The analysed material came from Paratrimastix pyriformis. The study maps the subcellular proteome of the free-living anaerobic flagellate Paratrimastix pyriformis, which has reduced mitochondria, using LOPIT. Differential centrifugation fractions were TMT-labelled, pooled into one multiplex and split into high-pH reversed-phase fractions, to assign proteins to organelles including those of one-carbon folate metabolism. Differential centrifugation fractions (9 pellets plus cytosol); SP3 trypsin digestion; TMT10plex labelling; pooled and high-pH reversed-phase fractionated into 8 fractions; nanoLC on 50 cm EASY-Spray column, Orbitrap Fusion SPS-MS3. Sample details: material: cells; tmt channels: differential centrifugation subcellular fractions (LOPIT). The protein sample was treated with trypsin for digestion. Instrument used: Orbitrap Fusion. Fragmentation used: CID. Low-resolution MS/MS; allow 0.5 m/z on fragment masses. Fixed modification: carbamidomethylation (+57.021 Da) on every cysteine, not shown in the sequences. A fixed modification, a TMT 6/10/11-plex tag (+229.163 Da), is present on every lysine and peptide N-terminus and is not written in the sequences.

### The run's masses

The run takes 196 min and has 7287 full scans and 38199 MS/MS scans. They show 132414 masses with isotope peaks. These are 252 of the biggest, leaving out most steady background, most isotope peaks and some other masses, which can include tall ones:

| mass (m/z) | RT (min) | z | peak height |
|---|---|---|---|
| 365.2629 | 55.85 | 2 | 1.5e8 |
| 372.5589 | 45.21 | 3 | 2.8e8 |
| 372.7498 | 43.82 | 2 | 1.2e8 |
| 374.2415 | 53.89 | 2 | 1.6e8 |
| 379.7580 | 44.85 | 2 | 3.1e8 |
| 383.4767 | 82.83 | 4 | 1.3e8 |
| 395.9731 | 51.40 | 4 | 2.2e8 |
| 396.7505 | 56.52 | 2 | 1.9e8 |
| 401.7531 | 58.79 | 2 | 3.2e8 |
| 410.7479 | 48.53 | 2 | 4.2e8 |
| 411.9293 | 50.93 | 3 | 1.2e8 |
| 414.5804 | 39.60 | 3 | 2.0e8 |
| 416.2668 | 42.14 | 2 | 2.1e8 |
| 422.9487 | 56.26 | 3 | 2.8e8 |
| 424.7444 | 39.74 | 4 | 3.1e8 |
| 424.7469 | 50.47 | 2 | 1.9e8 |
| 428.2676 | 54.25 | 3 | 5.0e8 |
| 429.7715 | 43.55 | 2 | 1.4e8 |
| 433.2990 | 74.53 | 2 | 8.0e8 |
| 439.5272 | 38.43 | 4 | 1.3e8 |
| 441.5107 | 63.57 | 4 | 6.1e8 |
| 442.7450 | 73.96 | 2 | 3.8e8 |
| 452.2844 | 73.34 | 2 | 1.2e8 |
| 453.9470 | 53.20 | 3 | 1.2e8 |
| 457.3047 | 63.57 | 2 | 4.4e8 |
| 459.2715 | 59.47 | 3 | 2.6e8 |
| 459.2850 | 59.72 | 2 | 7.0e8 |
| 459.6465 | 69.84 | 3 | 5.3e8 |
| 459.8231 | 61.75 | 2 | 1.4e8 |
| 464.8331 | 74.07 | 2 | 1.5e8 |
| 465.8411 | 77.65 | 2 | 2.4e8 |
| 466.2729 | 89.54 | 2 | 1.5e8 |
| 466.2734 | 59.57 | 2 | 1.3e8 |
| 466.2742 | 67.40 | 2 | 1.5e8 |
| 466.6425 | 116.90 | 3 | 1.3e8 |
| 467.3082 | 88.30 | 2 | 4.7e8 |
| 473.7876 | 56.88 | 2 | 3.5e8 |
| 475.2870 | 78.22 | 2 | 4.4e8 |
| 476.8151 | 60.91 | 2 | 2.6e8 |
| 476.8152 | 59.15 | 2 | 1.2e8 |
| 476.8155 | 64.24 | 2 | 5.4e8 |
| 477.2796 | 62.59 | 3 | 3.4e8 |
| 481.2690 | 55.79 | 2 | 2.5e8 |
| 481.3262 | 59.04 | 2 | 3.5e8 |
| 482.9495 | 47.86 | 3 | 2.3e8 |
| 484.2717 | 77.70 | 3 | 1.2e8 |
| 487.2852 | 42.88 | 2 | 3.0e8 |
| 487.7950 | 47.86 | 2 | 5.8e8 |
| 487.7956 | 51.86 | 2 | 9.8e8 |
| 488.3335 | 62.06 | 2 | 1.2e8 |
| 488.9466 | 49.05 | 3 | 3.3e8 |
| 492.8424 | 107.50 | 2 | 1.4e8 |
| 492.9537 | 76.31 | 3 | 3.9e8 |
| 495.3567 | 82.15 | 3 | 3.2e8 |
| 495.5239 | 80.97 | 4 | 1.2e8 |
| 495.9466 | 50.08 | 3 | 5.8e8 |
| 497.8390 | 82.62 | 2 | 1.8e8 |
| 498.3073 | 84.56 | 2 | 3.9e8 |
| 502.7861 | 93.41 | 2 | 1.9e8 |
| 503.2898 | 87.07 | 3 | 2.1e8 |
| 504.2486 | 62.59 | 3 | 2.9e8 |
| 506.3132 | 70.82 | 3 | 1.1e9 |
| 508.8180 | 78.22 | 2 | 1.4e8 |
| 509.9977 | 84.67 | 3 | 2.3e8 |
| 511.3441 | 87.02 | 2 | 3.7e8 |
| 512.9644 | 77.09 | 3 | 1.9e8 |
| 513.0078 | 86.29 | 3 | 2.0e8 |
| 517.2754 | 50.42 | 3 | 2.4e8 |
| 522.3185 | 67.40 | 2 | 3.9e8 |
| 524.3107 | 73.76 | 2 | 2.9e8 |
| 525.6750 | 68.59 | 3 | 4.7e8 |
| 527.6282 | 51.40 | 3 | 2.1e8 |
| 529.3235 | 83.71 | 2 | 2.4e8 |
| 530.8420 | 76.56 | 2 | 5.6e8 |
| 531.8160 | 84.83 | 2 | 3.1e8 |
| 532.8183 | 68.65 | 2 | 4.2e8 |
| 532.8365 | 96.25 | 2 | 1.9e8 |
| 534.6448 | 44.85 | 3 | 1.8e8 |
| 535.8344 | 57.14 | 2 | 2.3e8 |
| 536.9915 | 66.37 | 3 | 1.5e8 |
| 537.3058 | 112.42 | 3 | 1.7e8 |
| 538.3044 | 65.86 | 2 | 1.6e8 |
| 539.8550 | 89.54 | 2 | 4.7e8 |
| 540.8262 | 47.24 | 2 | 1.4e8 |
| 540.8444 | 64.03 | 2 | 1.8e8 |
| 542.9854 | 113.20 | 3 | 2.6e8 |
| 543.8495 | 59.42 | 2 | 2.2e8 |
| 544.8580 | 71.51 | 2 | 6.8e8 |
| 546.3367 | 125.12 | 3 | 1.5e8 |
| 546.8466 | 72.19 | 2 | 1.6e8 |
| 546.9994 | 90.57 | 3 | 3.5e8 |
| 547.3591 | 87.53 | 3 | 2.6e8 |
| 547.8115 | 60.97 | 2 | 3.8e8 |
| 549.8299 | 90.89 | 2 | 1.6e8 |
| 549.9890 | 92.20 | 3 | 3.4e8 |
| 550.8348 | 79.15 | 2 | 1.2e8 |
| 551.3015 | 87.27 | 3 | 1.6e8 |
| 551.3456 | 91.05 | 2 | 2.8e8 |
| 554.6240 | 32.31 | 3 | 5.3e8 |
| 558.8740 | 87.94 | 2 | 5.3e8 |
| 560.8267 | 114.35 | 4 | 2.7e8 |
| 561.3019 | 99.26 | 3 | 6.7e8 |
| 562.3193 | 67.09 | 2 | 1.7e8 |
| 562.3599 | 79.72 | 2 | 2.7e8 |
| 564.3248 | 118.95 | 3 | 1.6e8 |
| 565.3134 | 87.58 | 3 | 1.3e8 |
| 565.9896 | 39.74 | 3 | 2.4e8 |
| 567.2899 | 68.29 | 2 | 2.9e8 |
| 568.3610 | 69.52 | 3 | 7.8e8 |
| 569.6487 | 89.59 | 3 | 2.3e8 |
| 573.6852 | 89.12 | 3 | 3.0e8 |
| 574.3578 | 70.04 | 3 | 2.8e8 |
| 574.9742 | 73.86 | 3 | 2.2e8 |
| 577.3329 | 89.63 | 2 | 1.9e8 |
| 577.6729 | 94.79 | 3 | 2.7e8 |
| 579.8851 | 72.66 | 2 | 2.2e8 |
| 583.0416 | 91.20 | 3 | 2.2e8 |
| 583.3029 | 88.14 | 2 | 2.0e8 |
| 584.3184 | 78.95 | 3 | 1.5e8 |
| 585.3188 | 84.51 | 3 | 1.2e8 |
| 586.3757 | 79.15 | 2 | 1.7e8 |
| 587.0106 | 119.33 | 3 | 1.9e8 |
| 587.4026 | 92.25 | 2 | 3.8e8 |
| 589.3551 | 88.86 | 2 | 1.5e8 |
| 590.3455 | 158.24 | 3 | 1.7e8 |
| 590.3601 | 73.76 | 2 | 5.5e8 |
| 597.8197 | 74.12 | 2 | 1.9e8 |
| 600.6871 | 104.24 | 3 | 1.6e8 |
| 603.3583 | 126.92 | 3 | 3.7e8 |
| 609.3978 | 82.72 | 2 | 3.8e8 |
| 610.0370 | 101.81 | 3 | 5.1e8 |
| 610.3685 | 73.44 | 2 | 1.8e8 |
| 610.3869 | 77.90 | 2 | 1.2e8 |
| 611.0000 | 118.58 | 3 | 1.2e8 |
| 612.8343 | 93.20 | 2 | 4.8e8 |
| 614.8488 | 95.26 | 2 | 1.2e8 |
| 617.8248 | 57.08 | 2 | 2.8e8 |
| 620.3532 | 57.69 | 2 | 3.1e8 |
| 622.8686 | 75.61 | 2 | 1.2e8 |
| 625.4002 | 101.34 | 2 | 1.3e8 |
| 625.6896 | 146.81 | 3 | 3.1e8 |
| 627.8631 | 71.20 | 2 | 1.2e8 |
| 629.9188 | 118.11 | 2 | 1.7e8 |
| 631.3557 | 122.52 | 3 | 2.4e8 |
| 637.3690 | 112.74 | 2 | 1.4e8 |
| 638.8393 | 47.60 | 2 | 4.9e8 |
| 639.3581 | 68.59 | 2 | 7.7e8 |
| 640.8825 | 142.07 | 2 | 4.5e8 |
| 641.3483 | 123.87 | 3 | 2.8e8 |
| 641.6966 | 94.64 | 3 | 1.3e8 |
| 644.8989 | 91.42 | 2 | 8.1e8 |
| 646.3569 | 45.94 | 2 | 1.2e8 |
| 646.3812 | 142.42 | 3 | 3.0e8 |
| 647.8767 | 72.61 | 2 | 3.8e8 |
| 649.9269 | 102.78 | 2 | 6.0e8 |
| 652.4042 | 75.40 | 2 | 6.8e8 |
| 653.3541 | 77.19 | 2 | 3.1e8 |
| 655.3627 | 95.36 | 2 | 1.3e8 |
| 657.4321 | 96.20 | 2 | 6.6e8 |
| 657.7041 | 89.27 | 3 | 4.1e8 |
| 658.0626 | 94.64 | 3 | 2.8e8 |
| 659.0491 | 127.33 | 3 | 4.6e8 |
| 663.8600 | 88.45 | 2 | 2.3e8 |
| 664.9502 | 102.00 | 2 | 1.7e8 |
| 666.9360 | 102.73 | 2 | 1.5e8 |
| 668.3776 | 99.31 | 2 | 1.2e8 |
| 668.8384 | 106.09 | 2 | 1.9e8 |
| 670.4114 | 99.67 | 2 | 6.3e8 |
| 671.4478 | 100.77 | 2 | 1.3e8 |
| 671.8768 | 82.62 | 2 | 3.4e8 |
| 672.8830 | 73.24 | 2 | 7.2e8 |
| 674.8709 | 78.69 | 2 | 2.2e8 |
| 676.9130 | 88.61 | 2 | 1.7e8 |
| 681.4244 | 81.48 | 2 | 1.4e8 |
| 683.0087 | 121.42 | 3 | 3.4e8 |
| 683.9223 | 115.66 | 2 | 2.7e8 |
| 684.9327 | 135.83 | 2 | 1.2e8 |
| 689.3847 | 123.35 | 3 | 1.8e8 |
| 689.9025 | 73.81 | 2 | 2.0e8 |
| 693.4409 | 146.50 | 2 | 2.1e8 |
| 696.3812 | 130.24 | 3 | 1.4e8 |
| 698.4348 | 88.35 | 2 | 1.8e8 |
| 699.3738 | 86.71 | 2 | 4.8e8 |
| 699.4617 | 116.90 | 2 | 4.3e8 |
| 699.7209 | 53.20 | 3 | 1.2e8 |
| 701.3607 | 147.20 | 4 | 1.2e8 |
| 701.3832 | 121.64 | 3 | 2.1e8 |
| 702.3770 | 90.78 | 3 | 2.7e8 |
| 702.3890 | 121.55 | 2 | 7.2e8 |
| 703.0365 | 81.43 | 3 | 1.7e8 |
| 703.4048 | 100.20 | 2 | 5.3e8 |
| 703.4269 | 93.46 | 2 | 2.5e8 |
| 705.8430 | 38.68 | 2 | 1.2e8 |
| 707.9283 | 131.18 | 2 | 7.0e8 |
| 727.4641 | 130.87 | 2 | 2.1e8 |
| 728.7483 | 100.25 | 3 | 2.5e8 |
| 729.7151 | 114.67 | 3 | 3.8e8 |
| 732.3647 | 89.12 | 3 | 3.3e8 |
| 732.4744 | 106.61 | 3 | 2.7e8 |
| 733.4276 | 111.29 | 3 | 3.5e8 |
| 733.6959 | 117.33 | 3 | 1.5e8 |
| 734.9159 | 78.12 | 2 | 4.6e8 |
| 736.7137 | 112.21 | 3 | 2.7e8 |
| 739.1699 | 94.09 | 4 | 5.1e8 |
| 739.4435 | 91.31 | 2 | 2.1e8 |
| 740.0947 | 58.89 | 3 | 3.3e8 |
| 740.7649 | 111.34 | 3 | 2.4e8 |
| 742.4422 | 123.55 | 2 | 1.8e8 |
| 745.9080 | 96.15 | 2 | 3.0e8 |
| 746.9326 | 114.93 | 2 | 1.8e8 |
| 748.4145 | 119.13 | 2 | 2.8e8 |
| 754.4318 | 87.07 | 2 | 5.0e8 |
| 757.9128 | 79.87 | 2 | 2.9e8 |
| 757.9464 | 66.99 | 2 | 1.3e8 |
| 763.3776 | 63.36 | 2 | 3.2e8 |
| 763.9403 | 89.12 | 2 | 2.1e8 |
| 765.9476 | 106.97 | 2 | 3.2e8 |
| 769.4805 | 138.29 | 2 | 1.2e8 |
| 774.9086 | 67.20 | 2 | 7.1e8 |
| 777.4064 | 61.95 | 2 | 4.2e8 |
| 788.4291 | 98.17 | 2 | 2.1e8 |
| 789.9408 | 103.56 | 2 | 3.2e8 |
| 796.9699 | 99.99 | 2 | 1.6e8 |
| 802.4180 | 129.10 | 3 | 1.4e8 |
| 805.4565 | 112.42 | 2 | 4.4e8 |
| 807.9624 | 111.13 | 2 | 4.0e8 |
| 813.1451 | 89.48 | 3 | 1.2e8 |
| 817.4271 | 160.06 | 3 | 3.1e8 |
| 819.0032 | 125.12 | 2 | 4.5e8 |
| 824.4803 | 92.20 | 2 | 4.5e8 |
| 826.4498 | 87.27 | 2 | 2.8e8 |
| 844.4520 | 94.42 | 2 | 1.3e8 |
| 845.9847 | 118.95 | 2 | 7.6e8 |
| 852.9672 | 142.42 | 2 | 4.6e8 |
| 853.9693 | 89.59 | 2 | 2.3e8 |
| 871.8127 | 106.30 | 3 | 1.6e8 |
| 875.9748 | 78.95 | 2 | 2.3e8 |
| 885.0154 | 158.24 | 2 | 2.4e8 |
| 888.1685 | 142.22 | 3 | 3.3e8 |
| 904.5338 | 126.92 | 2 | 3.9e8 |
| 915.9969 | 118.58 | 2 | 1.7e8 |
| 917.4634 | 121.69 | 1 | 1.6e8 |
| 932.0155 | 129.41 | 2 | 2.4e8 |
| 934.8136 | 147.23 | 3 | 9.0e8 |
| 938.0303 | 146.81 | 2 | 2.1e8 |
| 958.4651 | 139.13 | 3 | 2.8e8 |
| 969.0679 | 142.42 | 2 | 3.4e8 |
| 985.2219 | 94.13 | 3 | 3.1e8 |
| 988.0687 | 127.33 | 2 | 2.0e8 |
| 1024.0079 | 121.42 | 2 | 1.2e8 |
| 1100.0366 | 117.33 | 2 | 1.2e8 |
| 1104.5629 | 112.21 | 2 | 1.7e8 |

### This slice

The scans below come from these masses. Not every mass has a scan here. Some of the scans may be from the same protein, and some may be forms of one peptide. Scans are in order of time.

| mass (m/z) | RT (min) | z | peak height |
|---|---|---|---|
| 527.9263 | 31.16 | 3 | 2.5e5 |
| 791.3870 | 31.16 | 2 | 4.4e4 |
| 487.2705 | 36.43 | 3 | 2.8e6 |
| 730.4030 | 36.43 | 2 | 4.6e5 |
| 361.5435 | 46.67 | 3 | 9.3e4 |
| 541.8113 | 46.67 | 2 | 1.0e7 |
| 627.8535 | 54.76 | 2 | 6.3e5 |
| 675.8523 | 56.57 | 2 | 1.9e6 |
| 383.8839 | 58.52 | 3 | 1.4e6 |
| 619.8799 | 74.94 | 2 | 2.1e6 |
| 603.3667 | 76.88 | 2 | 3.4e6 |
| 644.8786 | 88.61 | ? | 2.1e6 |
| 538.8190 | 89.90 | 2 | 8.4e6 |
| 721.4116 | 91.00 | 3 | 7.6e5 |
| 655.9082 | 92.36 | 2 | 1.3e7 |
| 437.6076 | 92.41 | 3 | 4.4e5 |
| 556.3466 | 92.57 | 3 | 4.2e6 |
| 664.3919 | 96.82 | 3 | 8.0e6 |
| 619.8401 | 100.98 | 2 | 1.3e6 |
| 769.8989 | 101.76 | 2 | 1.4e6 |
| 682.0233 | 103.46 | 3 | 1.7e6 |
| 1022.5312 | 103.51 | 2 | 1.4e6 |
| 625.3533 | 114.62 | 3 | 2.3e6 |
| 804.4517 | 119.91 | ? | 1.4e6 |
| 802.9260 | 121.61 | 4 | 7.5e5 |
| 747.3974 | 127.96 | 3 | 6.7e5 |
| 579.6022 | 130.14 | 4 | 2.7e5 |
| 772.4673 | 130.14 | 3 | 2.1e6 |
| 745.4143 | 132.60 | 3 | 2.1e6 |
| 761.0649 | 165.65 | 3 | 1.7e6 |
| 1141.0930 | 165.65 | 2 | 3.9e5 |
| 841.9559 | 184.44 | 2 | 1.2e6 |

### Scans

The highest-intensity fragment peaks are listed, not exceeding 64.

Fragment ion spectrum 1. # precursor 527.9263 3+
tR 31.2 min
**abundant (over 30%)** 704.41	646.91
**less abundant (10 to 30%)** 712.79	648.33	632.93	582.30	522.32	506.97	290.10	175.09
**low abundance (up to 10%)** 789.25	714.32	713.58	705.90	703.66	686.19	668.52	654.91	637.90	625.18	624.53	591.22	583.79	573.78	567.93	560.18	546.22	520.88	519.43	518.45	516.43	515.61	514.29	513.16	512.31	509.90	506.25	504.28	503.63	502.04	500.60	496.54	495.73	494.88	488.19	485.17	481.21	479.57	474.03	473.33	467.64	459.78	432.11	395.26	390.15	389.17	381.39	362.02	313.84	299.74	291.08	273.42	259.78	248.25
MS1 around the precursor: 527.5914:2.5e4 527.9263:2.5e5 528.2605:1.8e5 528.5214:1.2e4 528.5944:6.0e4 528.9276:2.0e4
Assignments:
mz,ion
175.09,y1 +R
290.10,y2 +D
591.22,y5 +ATE
648.33,y6 +G
390.15,b1 +C
546.22,b2 +R
496.54,b6++
582.30,b8++ +AT
646.91,b9++ +E
704.41,b10++ +D
Best hit: CRPYQGATEDR [0.99]

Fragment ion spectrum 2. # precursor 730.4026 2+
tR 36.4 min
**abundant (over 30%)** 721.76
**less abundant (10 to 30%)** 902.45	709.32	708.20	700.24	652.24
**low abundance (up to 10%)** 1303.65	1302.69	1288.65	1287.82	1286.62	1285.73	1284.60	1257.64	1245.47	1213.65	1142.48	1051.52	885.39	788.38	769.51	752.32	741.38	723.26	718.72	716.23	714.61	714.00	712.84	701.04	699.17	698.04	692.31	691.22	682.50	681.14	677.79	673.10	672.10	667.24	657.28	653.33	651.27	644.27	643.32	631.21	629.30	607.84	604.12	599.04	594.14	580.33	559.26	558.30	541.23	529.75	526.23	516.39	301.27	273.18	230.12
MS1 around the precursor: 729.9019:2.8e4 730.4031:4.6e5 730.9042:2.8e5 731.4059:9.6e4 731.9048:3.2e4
Assignments:
mz,ion
691.22,y6
902.45,y8 +PN
558.30,b3 +ATR
769.51,b5 +PN
607.84,b9++
1285.73,b10 +A
643.32,b10++
752.32,b5-NH3
1257.64,a10
721.76,p-H2O++
559.26,b3 13C
692.31,y6 13C
1286.62,b10 13C
Best hit: ATRPNPGQYAR [0.99]

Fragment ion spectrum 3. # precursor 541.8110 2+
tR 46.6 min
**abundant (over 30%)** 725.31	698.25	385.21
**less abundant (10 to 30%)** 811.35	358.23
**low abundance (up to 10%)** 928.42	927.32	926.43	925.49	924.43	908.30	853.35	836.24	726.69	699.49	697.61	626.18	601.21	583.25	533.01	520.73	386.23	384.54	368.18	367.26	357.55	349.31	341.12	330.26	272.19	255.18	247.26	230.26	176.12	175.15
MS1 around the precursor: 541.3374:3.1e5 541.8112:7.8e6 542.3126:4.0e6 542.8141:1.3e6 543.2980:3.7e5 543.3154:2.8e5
Assignments:
mz,ion
175.15,y1 +R
272.19,y2 +P
385.21,y3 +I
725.31,y6 +PQD
358.23,b1 +Q
698.25,b4 +PQD
811.35,b5 +I
255.18,y2-NH3
367.26,y3-H2O
330.26,a1
533.01,p-H2O++
386.23,y3 13C
Best hit: QPQDIPR [0.99]

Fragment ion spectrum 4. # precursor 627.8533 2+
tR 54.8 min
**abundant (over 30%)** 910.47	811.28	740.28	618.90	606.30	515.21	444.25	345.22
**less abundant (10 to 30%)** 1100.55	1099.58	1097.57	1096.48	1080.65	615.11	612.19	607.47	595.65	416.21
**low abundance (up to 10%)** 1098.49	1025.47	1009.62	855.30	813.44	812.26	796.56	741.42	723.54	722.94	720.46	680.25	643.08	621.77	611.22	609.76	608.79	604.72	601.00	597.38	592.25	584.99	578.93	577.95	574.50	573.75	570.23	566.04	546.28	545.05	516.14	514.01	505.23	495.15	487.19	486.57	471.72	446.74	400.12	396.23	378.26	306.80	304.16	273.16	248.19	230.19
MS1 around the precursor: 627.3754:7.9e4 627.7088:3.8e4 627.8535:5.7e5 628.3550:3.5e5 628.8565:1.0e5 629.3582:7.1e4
Assignments:
mz,ion
546.28,y5
740.28,y7 +PP
811.28,y8 +A
910.47,y9 +V
444.25,b2 +DV
515.21,b3 +A
612.19,b4 +P
796.56,b6 +PS
1009.62,b8 +NV
1080.65,b9 +A
416.21,a2
487.19,a3
345.22,y3 or b1
618.90,p-H2O++
516.14,b3 13C
741.42,y7 13C
812.26,y8 13C
Best hit: DVAPPSNVAR [0.99]

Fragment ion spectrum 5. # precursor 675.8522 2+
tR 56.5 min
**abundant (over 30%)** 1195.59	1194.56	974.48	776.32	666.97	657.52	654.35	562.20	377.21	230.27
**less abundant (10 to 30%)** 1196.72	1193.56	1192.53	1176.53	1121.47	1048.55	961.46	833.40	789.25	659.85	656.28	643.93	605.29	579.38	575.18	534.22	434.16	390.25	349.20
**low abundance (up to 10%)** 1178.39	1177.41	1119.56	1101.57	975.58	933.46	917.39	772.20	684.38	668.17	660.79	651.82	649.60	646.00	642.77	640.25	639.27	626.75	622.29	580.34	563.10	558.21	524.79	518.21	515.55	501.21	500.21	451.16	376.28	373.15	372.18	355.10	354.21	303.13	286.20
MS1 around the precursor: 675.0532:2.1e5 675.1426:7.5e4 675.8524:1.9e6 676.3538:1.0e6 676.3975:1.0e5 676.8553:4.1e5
Assignments:
mz,ion
303.13,y3 +AGR
390.25,y4 +S
518.21,y5 +Q
575.18,y6 +G
789.25,y8 +DV
917.39,y9 +Q
974.48,y10 +G
377.21,b1 +F
434.16,b2 +G
562.20,b3 +Q
776.32,b5 +DV
833.40,b6 +G
961.46,b7 +Q
1048.55,b8 +S
1119.56,b9 +A
1176.53,b10 +G
372.18,y4-H2O
373.15,y4-NH3
500.21,y5-H2O
501.21,y5-NH3
558.21,y6-NH3
656.28,y7-H2O
772.20,y8-NH3
1101.57,b9-H2O
349.20,a1
534.22,a3
933.46,a7
666.97,p-H2O++
563.10,b3 13C
975.58,y10 13C
1177.41,b10 13C
Best hit: FGQDVGQSAGR [0.99]

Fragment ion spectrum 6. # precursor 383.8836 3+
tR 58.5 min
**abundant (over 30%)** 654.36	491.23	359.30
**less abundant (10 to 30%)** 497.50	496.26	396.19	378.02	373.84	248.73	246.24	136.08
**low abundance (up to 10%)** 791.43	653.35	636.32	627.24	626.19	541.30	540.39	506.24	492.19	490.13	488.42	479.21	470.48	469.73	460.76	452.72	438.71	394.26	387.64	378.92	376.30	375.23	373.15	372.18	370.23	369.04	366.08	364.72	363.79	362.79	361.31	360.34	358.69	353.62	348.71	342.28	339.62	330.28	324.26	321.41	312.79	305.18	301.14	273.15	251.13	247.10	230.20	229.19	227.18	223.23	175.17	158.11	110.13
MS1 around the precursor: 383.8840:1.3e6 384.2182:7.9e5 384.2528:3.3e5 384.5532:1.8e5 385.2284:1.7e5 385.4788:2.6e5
Assignments:
mz,ion
175.17,y1 +R
246.24,y2 +A
359.30,y3 +L
496.26,y4 +H
248.73,y4++
330.28,y5++ +Y
491.23,b2 +FN
654.36,b3 +Y
791.43,b4 +H
396.19,b4++
452.72,b5++ +L
488.42,b6++ +A
378.02,p-H2O+++
110.13,imm(H)
136.08,imm(Y)
360.34,y3 13C
492.19,b2 13C
Best hit: FNYHLAR [0.99]

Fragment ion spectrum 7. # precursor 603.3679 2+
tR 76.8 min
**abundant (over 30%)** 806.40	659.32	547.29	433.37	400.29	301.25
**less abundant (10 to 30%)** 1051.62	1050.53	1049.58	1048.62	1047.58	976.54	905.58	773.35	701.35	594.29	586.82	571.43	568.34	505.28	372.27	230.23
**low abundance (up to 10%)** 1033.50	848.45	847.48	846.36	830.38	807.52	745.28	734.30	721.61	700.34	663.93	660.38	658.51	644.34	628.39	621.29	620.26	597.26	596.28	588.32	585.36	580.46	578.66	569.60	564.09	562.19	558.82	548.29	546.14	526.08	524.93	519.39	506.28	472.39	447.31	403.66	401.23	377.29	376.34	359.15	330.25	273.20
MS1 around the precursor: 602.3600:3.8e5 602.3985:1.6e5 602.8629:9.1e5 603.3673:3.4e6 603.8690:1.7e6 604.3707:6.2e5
Assignments:
mz,ion
376.34,y1 +K
433.37,y2 +G
562.19,y3 +E
659.32,y4 +P
330.25,y4++
806.40,y5 +F
403.66,y5++
905.58,y6 +V
301.25,b1 +A
400.29,b2 +V
547.29,b3 +F
644.34,b4 +P
773.35,b5 +E
830.38,b6 +G
359.15,y1-NH3
273.20,a1
372.27,a2
519.39,a3
594.29,p-H2O++
377.29,y1 13C
401.23,b2 13C
548.29,b3 13C
660.38,y4 13C
807.52,y5 13C
Best hit: AVFPEGK [0.99]

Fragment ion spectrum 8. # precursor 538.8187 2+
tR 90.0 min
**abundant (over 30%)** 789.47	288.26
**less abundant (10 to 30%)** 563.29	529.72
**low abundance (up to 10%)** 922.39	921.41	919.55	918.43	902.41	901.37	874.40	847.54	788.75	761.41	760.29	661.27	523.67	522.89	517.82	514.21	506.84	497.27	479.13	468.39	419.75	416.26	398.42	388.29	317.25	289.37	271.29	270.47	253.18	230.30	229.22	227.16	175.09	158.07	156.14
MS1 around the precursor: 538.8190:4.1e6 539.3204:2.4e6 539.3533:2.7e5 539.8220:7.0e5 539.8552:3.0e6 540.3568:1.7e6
Assignments:
mz,ion
175.09,y1 +R
288.26,y2 +L
514.21,y4 +PE
661.27,y5 +F
760.29,y6 +V
317.25,b1 +S
416.26,b2 +V
563.29,b3 +F
789.47,b5 +PE
902.41,b6 +L
271.29,y2-NH3
497.27,y4-NH3
761.41,a5
529.72,p-H2O++
Best hit: SVFPELR [0.99]

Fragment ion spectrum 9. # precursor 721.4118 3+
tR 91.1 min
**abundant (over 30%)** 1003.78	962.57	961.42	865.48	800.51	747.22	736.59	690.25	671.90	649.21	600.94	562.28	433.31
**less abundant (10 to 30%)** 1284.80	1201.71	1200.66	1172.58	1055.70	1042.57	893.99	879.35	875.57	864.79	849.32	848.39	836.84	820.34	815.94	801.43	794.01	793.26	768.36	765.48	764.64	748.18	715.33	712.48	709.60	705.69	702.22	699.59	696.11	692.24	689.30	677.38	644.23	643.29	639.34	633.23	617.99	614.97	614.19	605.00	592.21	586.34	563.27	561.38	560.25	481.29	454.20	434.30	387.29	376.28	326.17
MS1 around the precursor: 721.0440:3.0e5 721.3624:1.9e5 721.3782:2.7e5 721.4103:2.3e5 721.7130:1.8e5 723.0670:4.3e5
Assignments: no assignments
Best hit: none found

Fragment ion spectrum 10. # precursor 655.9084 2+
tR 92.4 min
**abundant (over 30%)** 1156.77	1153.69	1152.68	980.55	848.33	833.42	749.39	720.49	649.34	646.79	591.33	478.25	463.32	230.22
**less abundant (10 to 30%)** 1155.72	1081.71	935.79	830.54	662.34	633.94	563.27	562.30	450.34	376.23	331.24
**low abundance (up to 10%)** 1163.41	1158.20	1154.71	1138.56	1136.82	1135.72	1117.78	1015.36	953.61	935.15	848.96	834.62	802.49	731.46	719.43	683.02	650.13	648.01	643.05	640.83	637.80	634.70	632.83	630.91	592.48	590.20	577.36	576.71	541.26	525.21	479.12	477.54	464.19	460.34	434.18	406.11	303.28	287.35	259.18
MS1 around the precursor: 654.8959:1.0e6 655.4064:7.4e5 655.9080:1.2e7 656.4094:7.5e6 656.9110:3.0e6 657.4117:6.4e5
Assignments:
mz,ion
376.23,y1 +K
463.32,y2 +S
562.30,y3 +V
649.34,y4 +S
720.49,y5 +A
833.42,y6 +L
980.55,y7 +F
331.24,b1 +T
478.25,b2 +F
591.33,b3 +L
662.34,b4 +A
749.39,b5 +S
848.33,b6 +V
460.34,b2-H2O
731.46,b5-H2O
830.54,b6-H2O
303.28,a1
450.34,a2
646.79,p-H2O++
464.19,y2 13C
479.12,b2 13C
592.48,b3 13C
Best hit: TFLASVSK [0.99]

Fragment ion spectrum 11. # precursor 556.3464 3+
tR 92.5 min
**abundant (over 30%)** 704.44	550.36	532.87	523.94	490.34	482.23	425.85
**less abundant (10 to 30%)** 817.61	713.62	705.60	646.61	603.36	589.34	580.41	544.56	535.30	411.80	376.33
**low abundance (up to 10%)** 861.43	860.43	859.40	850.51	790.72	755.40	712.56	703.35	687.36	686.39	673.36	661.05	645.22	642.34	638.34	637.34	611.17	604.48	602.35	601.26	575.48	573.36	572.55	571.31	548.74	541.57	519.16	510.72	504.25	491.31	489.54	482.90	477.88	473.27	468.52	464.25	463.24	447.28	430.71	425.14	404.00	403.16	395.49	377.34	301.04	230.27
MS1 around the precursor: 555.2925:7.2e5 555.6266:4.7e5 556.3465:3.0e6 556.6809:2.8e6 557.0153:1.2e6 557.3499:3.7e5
Assignments:
mz,ion
376.33,y1 +K
490.34,y2 +N
603.36,y3 +L
704.44,y4 +T
817.61,y5 +I
477.88,y6++ +H
571.31,b3 +VLE
642.34,b4 +A
713.62,b5 +A
850.51,b6 +H
425.85,b6++
482.23,b7++ +I
532.87,b8++ +T
589.34,b9++ +L
646.61,b10++ +N
523.94,b8-H2O++
580.41,b9-H2O++
550.36,p-H2O+++
377.34,y1 13C
491.31,y2 13C
604.48,y3 13C
705.60,y4 13C
Best hit: VLEAAHITLNK [0.99]

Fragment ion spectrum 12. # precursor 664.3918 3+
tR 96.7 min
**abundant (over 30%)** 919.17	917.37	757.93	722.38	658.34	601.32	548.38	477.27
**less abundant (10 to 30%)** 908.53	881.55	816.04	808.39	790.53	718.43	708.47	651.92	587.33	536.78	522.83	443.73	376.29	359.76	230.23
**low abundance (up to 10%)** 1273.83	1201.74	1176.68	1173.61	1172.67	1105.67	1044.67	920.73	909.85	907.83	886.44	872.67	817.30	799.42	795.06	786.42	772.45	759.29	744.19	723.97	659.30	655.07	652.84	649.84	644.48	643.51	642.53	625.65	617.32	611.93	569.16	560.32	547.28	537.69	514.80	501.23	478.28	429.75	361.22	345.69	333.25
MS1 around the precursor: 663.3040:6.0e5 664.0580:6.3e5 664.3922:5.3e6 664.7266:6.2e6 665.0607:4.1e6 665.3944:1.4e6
Assignments:
mz,ion
376.29,y1 +K
477.27,y2 +T
548.38,y3 +A
790.53,y5 +EL
1105.67,y7 +WE
1176.68,y8 +A
1273.83,y9 +P
816.04,y10++ +K
361.22,b1 +M
718.43,b2 +K
359.76,b2++
886.44,b4 +PA
443.73,b4++
536.78,b5++ +W
1201.74,b6 +E
601.32,b6++
722.38,b8++ +EL
757.93,b9++ +A
808.39,b10++ +T
643.51,y4-H2O
333.25,a1
658.34,p-H2O+++
478.28,y2 13C
Best hit: MKPAWEELATK [0.99]

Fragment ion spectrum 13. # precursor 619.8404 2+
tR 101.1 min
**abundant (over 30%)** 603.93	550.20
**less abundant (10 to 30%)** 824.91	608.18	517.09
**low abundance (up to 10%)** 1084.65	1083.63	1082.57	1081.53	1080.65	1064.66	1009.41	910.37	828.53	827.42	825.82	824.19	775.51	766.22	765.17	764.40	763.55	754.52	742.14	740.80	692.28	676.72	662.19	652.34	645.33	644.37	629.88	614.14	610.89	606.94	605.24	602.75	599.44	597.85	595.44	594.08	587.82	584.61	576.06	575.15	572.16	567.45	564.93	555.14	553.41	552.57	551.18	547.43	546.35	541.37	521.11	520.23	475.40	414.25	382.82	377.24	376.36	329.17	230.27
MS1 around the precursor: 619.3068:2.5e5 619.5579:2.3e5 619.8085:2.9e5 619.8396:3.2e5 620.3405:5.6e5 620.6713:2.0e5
Assignments:
mz,ion
910.37,y7
329.17,b1 +V
1064.66,b7
644.37,b4-H2O
610.89,p-H2O++
Best hit: VFVSWTDR [0.70]

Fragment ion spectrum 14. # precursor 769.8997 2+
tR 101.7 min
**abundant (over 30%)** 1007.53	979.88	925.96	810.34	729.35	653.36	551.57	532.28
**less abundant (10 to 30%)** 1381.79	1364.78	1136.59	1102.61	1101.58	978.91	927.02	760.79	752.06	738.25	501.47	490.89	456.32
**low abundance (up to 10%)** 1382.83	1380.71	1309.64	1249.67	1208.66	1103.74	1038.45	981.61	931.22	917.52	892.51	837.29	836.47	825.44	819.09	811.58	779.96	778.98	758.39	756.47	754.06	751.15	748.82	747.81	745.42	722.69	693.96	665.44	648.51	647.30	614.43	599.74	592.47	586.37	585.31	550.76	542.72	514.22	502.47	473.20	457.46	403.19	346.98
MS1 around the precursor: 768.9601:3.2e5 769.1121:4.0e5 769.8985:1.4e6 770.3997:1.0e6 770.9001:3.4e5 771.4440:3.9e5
Assignments:
mz,ion
403.19,y3 +LDR
532.28,y4 +E
647.30,y5 +D
810.34,y6 +Y
1038.45,y8 +ID
1208.66,y10 +GL
501.47,b3 +TGL
614.43,b4 +I
729.35,b5 +D
892.51,b6 +Y
1007.53,b7 +D
1136.59,b8 +E
1249.67,b9 +L
1364.78,b10 +D
514.22,y4-H2O
760.79,p-H2O++
502.47,b3 13C
Best hit: TGLIDYDELDR [0.99]

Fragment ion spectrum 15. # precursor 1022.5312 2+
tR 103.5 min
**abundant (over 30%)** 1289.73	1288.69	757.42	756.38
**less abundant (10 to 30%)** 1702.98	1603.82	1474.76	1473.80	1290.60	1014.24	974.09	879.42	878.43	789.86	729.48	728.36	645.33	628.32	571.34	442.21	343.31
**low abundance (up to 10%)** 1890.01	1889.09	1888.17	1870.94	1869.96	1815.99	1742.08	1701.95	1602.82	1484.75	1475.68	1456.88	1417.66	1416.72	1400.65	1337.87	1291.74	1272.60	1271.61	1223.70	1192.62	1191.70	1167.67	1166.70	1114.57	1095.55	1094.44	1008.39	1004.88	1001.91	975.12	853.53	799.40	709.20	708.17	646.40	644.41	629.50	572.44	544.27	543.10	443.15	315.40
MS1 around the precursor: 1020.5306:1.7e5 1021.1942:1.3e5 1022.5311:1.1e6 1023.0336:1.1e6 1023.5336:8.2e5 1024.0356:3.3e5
Assignments:
mz,ion
708.17,y5
878.43,y7 +GL
1094.44,y9 +SE
1191.70,y10 +P
1288.69,y11 +P
1416.72,y12 +Q
1473.80,y13 +G
1602.82,y14 +E
1701.95,y15 +V
343.31,b1 +L
442.21,b2 +V
571.34,b3 +E
628.32,b4 +G
756.38,b5 +Q
853.53,b6 +P
1166.70,b9 +PSE
1223.70,b10 +G
1869.96,b15
544.27,y4-NH3
1271.61,y11-NH3
315.40,a1
728.36,a5 or y13-H2O++
572.44,b3 13C
757.42,b5 13C
1192.62,y10 13C
1272.60,y11-NH3 13C
Best hit: LVEGQPPSEGLFQEER [0.99]

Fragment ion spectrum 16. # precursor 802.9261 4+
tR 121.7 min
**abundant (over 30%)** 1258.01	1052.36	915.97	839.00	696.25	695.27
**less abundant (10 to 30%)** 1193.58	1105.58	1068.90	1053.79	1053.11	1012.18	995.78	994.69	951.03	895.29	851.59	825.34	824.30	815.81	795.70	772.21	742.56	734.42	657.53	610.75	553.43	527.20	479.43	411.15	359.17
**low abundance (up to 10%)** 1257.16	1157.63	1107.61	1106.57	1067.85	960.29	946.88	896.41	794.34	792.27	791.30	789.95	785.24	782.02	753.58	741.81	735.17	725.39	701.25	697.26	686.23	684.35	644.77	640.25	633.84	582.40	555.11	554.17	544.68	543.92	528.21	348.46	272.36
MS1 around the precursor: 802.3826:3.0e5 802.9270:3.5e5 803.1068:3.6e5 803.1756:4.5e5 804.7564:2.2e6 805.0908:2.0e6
Assignments:
mz,ion
359.17,y3 +PSR
527.20,y5 +PA
695.27,y7 +PA
824.30,y8 +E
895.29,y9 +A
1105.58,y11 +PL
553.43,y11++
610.75,y12++ +D
789.95,y16++
479.43,b5++
741.81,b10++
915.97,b13++ +FAE
994.69,b15++ +SA
1052.36,b16++ +D
1257.16,b20++
1068.90,y21-NH3++ or y21-H2O++
528.21,y5 13C
825.34,y8 13C
896.41,y9 13C
1106.57,y11 13C
Best hit: APAMKPAEDLFAESADPLAEPAPAPSR with an M+1 precursor [0.90]

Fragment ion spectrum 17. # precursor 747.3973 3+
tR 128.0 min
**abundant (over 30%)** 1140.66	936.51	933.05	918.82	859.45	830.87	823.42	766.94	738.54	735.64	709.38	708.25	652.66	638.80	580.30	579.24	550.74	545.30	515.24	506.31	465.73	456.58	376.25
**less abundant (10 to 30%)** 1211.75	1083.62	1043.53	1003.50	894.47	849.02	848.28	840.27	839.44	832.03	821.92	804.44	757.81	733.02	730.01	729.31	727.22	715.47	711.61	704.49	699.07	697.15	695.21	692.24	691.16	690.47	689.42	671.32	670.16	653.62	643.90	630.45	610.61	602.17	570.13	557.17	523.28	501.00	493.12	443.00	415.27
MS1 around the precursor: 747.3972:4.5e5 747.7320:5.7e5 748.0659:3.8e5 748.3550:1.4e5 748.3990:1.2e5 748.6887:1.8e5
Assignments:
mz,ion
376.25,y1 +K
523.28,y2 +F
580.30,y3 +G
823.42,y5 +DQ
936.51,y6 +L
1083.62,y7 +F
1140.66,y8 +G
1211.75,y9 +A
545.30,b3 +EAD
415.27,b5++ +FH
465.73,b6++ +T
515.24,b7++ +V
550.74,b8++ +A
579.24,b9++ +G
652.66,b10++ +F
709.38,b11++ +L
766.94,b12++ +D
830.87,b13++ +Q
859.45,b14++ +G
933.05,b15++ +F
643.90,b10-H2O++
757.81,b12-H2O++
821.92,b13-H2O++
Best hit: EADFHTVAGFLDQGFK [0.99]

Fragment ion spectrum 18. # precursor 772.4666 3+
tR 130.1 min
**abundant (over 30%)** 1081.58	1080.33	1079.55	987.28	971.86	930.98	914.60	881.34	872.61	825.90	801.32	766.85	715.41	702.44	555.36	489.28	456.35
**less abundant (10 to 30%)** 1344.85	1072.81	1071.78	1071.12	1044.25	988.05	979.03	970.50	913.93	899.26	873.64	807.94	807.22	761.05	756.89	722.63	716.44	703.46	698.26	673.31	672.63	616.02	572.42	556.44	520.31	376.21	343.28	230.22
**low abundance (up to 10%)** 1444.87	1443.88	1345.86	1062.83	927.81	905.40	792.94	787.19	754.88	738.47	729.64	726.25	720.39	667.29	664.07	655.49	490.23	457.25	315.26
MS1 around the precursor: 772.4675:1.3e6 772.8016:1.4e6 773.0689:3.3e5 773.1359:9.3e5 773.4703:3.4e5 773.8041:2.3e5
Assignments:
mz,ion
376.21,y3 +SNR
489.28,y4 +L
715.41,y6 +PE
572.42,y8++ +AK
616.02,y9++ +S
1344.85,y10 +N
673.31,y10++
1443.88,y11 +V
722.63,y11++
807.94,y13++ +AV
881.34,y14++ +F
930.98,y15++ +V
987.28,y16++ +L
343.28,b1 +L
456.35,b2 +L
555.36,b3 +V
702.44,b4 +F
872.61,b6 +AV
801.32,b11++
913.93,b13++ +PE
970.50,b14++ +L
1071.12,b16++ +SN
664.07,y10-H2O++
315.26,a1
766.85,p-H2O+++
457.25,b2 13C
490.23,y4 13C
556.44,b3 13C
703.46,b4 13C
716.44,y6 13C
873.64,b6 13C
1345.86,y10 13C
1444.87,y11 13C
Best hit: LLVFAVVNSAKPELSNR [0.99]

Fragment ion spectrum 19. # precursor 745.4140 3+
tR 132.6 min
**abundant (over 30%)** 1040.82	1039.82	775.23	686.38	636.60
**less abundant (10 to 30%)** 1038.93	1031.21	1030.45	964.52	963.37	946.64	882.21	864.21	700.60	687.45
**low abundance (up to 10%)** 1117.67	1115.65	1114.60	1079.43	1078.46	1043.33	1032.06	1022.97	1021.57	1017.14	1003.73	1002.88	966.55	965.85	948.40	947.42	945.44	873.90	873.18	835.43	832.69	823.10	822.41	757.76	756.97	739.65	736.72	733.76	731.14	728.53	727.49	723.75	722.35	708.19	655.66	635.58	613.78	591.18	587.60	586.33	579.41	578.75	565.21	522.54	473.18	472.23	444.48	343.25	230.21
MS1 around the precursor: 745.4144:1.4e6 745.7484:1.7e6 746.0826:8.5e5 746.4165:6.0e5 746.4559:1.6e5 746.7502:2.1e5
Assignments:
mz,ion
591.18,y4
722.35,y5 +M
835.43,y6 +L
963.37,y7 +Q
1078.46,y8 +D
775.23,y10++ +KI
882.21,y12++ +VD
946.64,y13++ +E
343.25,b1 +L
686.38,b4 +EVD
522.54,b5++ +K
636.60,b7++ +ID
700.60,b8++ +Q
756.97,b9++ +L
822.41,b10++ +M
873.18,b11++ +T
1030.45,b13++ +WE
864.21,b11-H2O++
687.45,b4 13C
Best hit: LEVDKIDQLMTWER [0.99]

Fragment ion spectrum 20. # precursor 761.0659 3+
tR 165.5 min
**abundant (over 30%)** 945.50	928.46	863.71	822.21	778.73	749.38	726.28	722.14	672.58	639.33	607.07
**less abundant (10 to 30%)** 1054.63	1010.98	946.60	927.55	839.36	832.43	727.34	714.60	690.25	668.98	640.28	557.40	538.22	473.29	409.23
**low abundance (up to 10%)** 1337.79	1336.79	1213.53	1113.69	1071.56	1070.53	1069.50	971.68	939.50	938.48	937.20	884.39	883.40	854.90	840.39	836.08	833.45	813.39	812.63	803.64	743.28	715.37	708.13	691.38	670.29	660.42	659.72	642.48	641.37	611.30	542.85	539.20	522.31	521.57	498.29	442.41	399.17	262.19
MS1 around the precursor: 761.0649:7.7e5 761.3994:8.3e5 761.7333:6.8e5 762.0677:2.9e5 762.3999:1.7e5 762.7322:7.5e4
Assignments:
mz,ion
262.19,y2 +SR
409.23,y3 +F
538.22,y4 +E
639.33,y5 +T
726.28,y6 +S
839.36,y7 +L
938.48,y8 +V
1069.50,y9 +M
1336.79,y12 +PAV
668.98,y12++
832.43,b6
945.50,b7 +L
1113.69,b9 +PA
557.40,b9++
607.07,b10++ +V
672.58,b11++ +M
722.14,b12++ +V
778.73,b13++ +L
822.21,b14++ +S
937.20,b16++ +TE
1010.98,b17++ +F
611.30,y11-H2O++
743.28,b5-H2O
927.55,b7-H2O
863.71,b15-H2O++
473.29,b7++ or b2-NH3
539.20,y4 13C
640.28,y5 13C
727.34,y6 13C
833.45,b6 13C
840.39,y7 13C
939.50,y8 13C
946.60,b7 13C
1337.79,y12 13C
Best hit: EMGVDALPAVMVLSTEFSR [0.99]

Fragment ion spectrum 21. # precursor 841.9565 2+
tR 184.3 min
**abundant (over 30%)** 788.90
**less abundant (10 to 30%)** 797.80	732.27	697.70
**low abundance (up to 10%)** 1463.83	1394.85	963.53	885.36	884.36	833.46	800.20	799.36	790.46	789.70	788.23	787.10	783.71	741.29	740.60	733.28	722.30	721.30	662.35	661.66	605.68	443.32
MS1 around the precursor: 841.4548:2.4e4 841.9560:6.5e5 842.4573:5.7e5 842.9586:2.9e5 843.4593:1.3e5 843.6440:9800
Assignments: no assignments
Best hit: no peptide assigned

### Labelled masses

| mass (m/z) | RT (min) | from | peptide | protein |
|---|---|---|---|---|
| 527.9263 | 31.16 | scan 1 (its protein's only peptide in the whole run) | CRPYQGATEDR | Cathepsin B2 cysteine protease (A0ABQ8UC18) (rests on one peptide) |
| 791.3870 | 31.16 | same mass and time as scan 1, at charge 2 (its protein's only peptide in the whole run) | CRPYQGATEDR | Cathepsin B2 cysteine protease (A0ABQ8UC18) (rests on one peptide) |
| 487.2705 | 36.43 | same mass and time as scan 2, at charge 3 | ATRPNPGQYAR | Uncharacterized protein (A0ABQ8UEZ3) |
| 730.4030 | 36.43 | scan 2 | ATRPNPGQYAR | Uncharacterized protein (A0ABQ8UEZ3) |
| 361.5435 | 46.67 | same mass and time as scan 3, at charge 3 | QPQDIPR | Thioredoxin domain-containing protein (A0ABQ8UJ37) |
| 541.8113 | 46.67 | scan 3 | QPQDIPR | Thioredoxin domain-containing protein (A0ABQ8UJ37) |
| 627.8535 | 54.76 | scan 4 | DVAPPSNVAR | Uncharacterized protein (A0ABQ8UEZ3) |
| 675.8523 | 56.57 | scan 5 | FGQDVGQSAGR | Neopullulanase 2 (A0ABQ8UE99) |
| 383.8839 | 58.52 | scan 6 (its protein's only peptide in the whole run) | FNYHLAR | tRNAHis guanylyltransferase (A0ABQ8UR26) (rests on one peptide) |
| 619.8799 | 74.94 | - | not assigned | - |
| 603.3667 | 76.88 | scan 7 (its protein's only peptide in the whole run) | AVFPEGK | Small RNA degrading nuclease 5 (A0ABQ8U8G2) (rests on one peptide) |
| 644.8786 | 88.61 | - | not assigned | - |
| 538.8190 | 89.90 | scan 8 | SVFPELR | Thioredoxin domain-containing protein (A0ABQ8UJ37) |
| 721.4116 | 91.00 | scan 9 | not assigned | - |
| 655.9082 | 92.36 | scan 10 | TFLASVSK | Thioredoxin domain-containing protein (A0ABQ8UJ37) |
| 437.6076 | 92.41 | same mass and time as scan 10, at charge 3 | TFLASVSK | Thioredoxin domain-containing protein (A0ABQ8UJ37) |
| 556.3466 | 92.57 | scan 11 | VLEAAHITLNK | Serine hydroxymethyltransferase (M4QUY1) |
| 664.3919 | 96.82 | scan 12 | MKPAWEELATK | Thioredoxin domain-containing protein (A0ABQ8UJ37) |
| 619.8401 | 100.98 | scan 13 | VFVSWTDR (uncertain) | Neopullulanase 2 (A0ABQ8UE99), if the peptide is right |
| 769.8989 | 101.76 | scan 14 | TGLIDYDELDR | Serine hydroxymethyltransferase (M4QUY1) |
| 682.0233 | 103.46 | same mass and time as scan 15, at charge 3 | LVEGQPPSEGLFQEER | Uncharacterized protein (A0ABQ8UEZ3) |
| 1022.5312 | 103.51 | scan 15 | LVEGQPPSEGLFQEER | Uncharacterized protein (A0ABQ8UEZ3) |
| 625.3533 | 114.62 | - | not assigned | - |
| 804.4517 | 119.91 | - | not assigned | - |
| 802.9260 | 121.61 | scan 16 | APAMKPAEDLFAESADPLAEPAPAPSR with an M+1 precursor | Uncharacterized protein (A0ABQ8UEZ3) |
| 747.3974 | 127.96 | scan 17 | EADFHTVAGFLDQGFK | Serine hydroxymethyltransferase (M4QUY1) |
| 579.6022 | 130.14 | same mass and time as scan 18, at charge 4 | LLVFAVVNSAKPELSNR | Thioredoxin domain-containing protein (A0ABQ8UJ37) |
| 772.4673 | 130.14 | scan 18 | LLVFAVVNSAKPELSNR | Thioredoxin domain-containing protein (A0ABQ8UJ37) |
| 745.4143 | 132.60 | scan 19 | LEVDKIDQLMTWER | Uncharacterized protein (A0ABQ8UEZ3) |
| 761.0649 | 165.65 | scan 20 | EMGVDALPAVMVLSTEFSR | Thioredoxin domain-containing protein (A0ABQ8UJ37) |
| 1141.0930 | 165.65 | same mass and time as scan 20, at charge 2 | EMGVDALPAVMVLSTEFSR | Thioredoxin domain-containing protein (A0ABQ8UJ37) |
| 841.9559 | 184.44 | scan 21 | not assigned | - |

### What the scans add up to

- Scans 2, 4, 15, 16 and 19: 5 peptides of Uncharacterized protein (PAPYR_6531, A0ABQ8UEZ3). These scans cover residues 103-118, 226-252, 849-858 and 907-931 of its 968 residues.
- Scans 3, 8, 10, 12, 18 and 20: 6 peptides of Thioredoxin domain-containing protein (PAPYR_6745, A0ABQ8UJ37). These scans cover residues 64-74, 200-218, 247-253, 258-274, 312-318 and 345-352 of its 421 residues.
- Scans 11, 14 and 17: 3 peptides of Serine hydroxymethyltransferase (PAPYR_1430, M4QUY1). These scans cover residues 176-186, 374-384 and 413-428 of its 477 residues.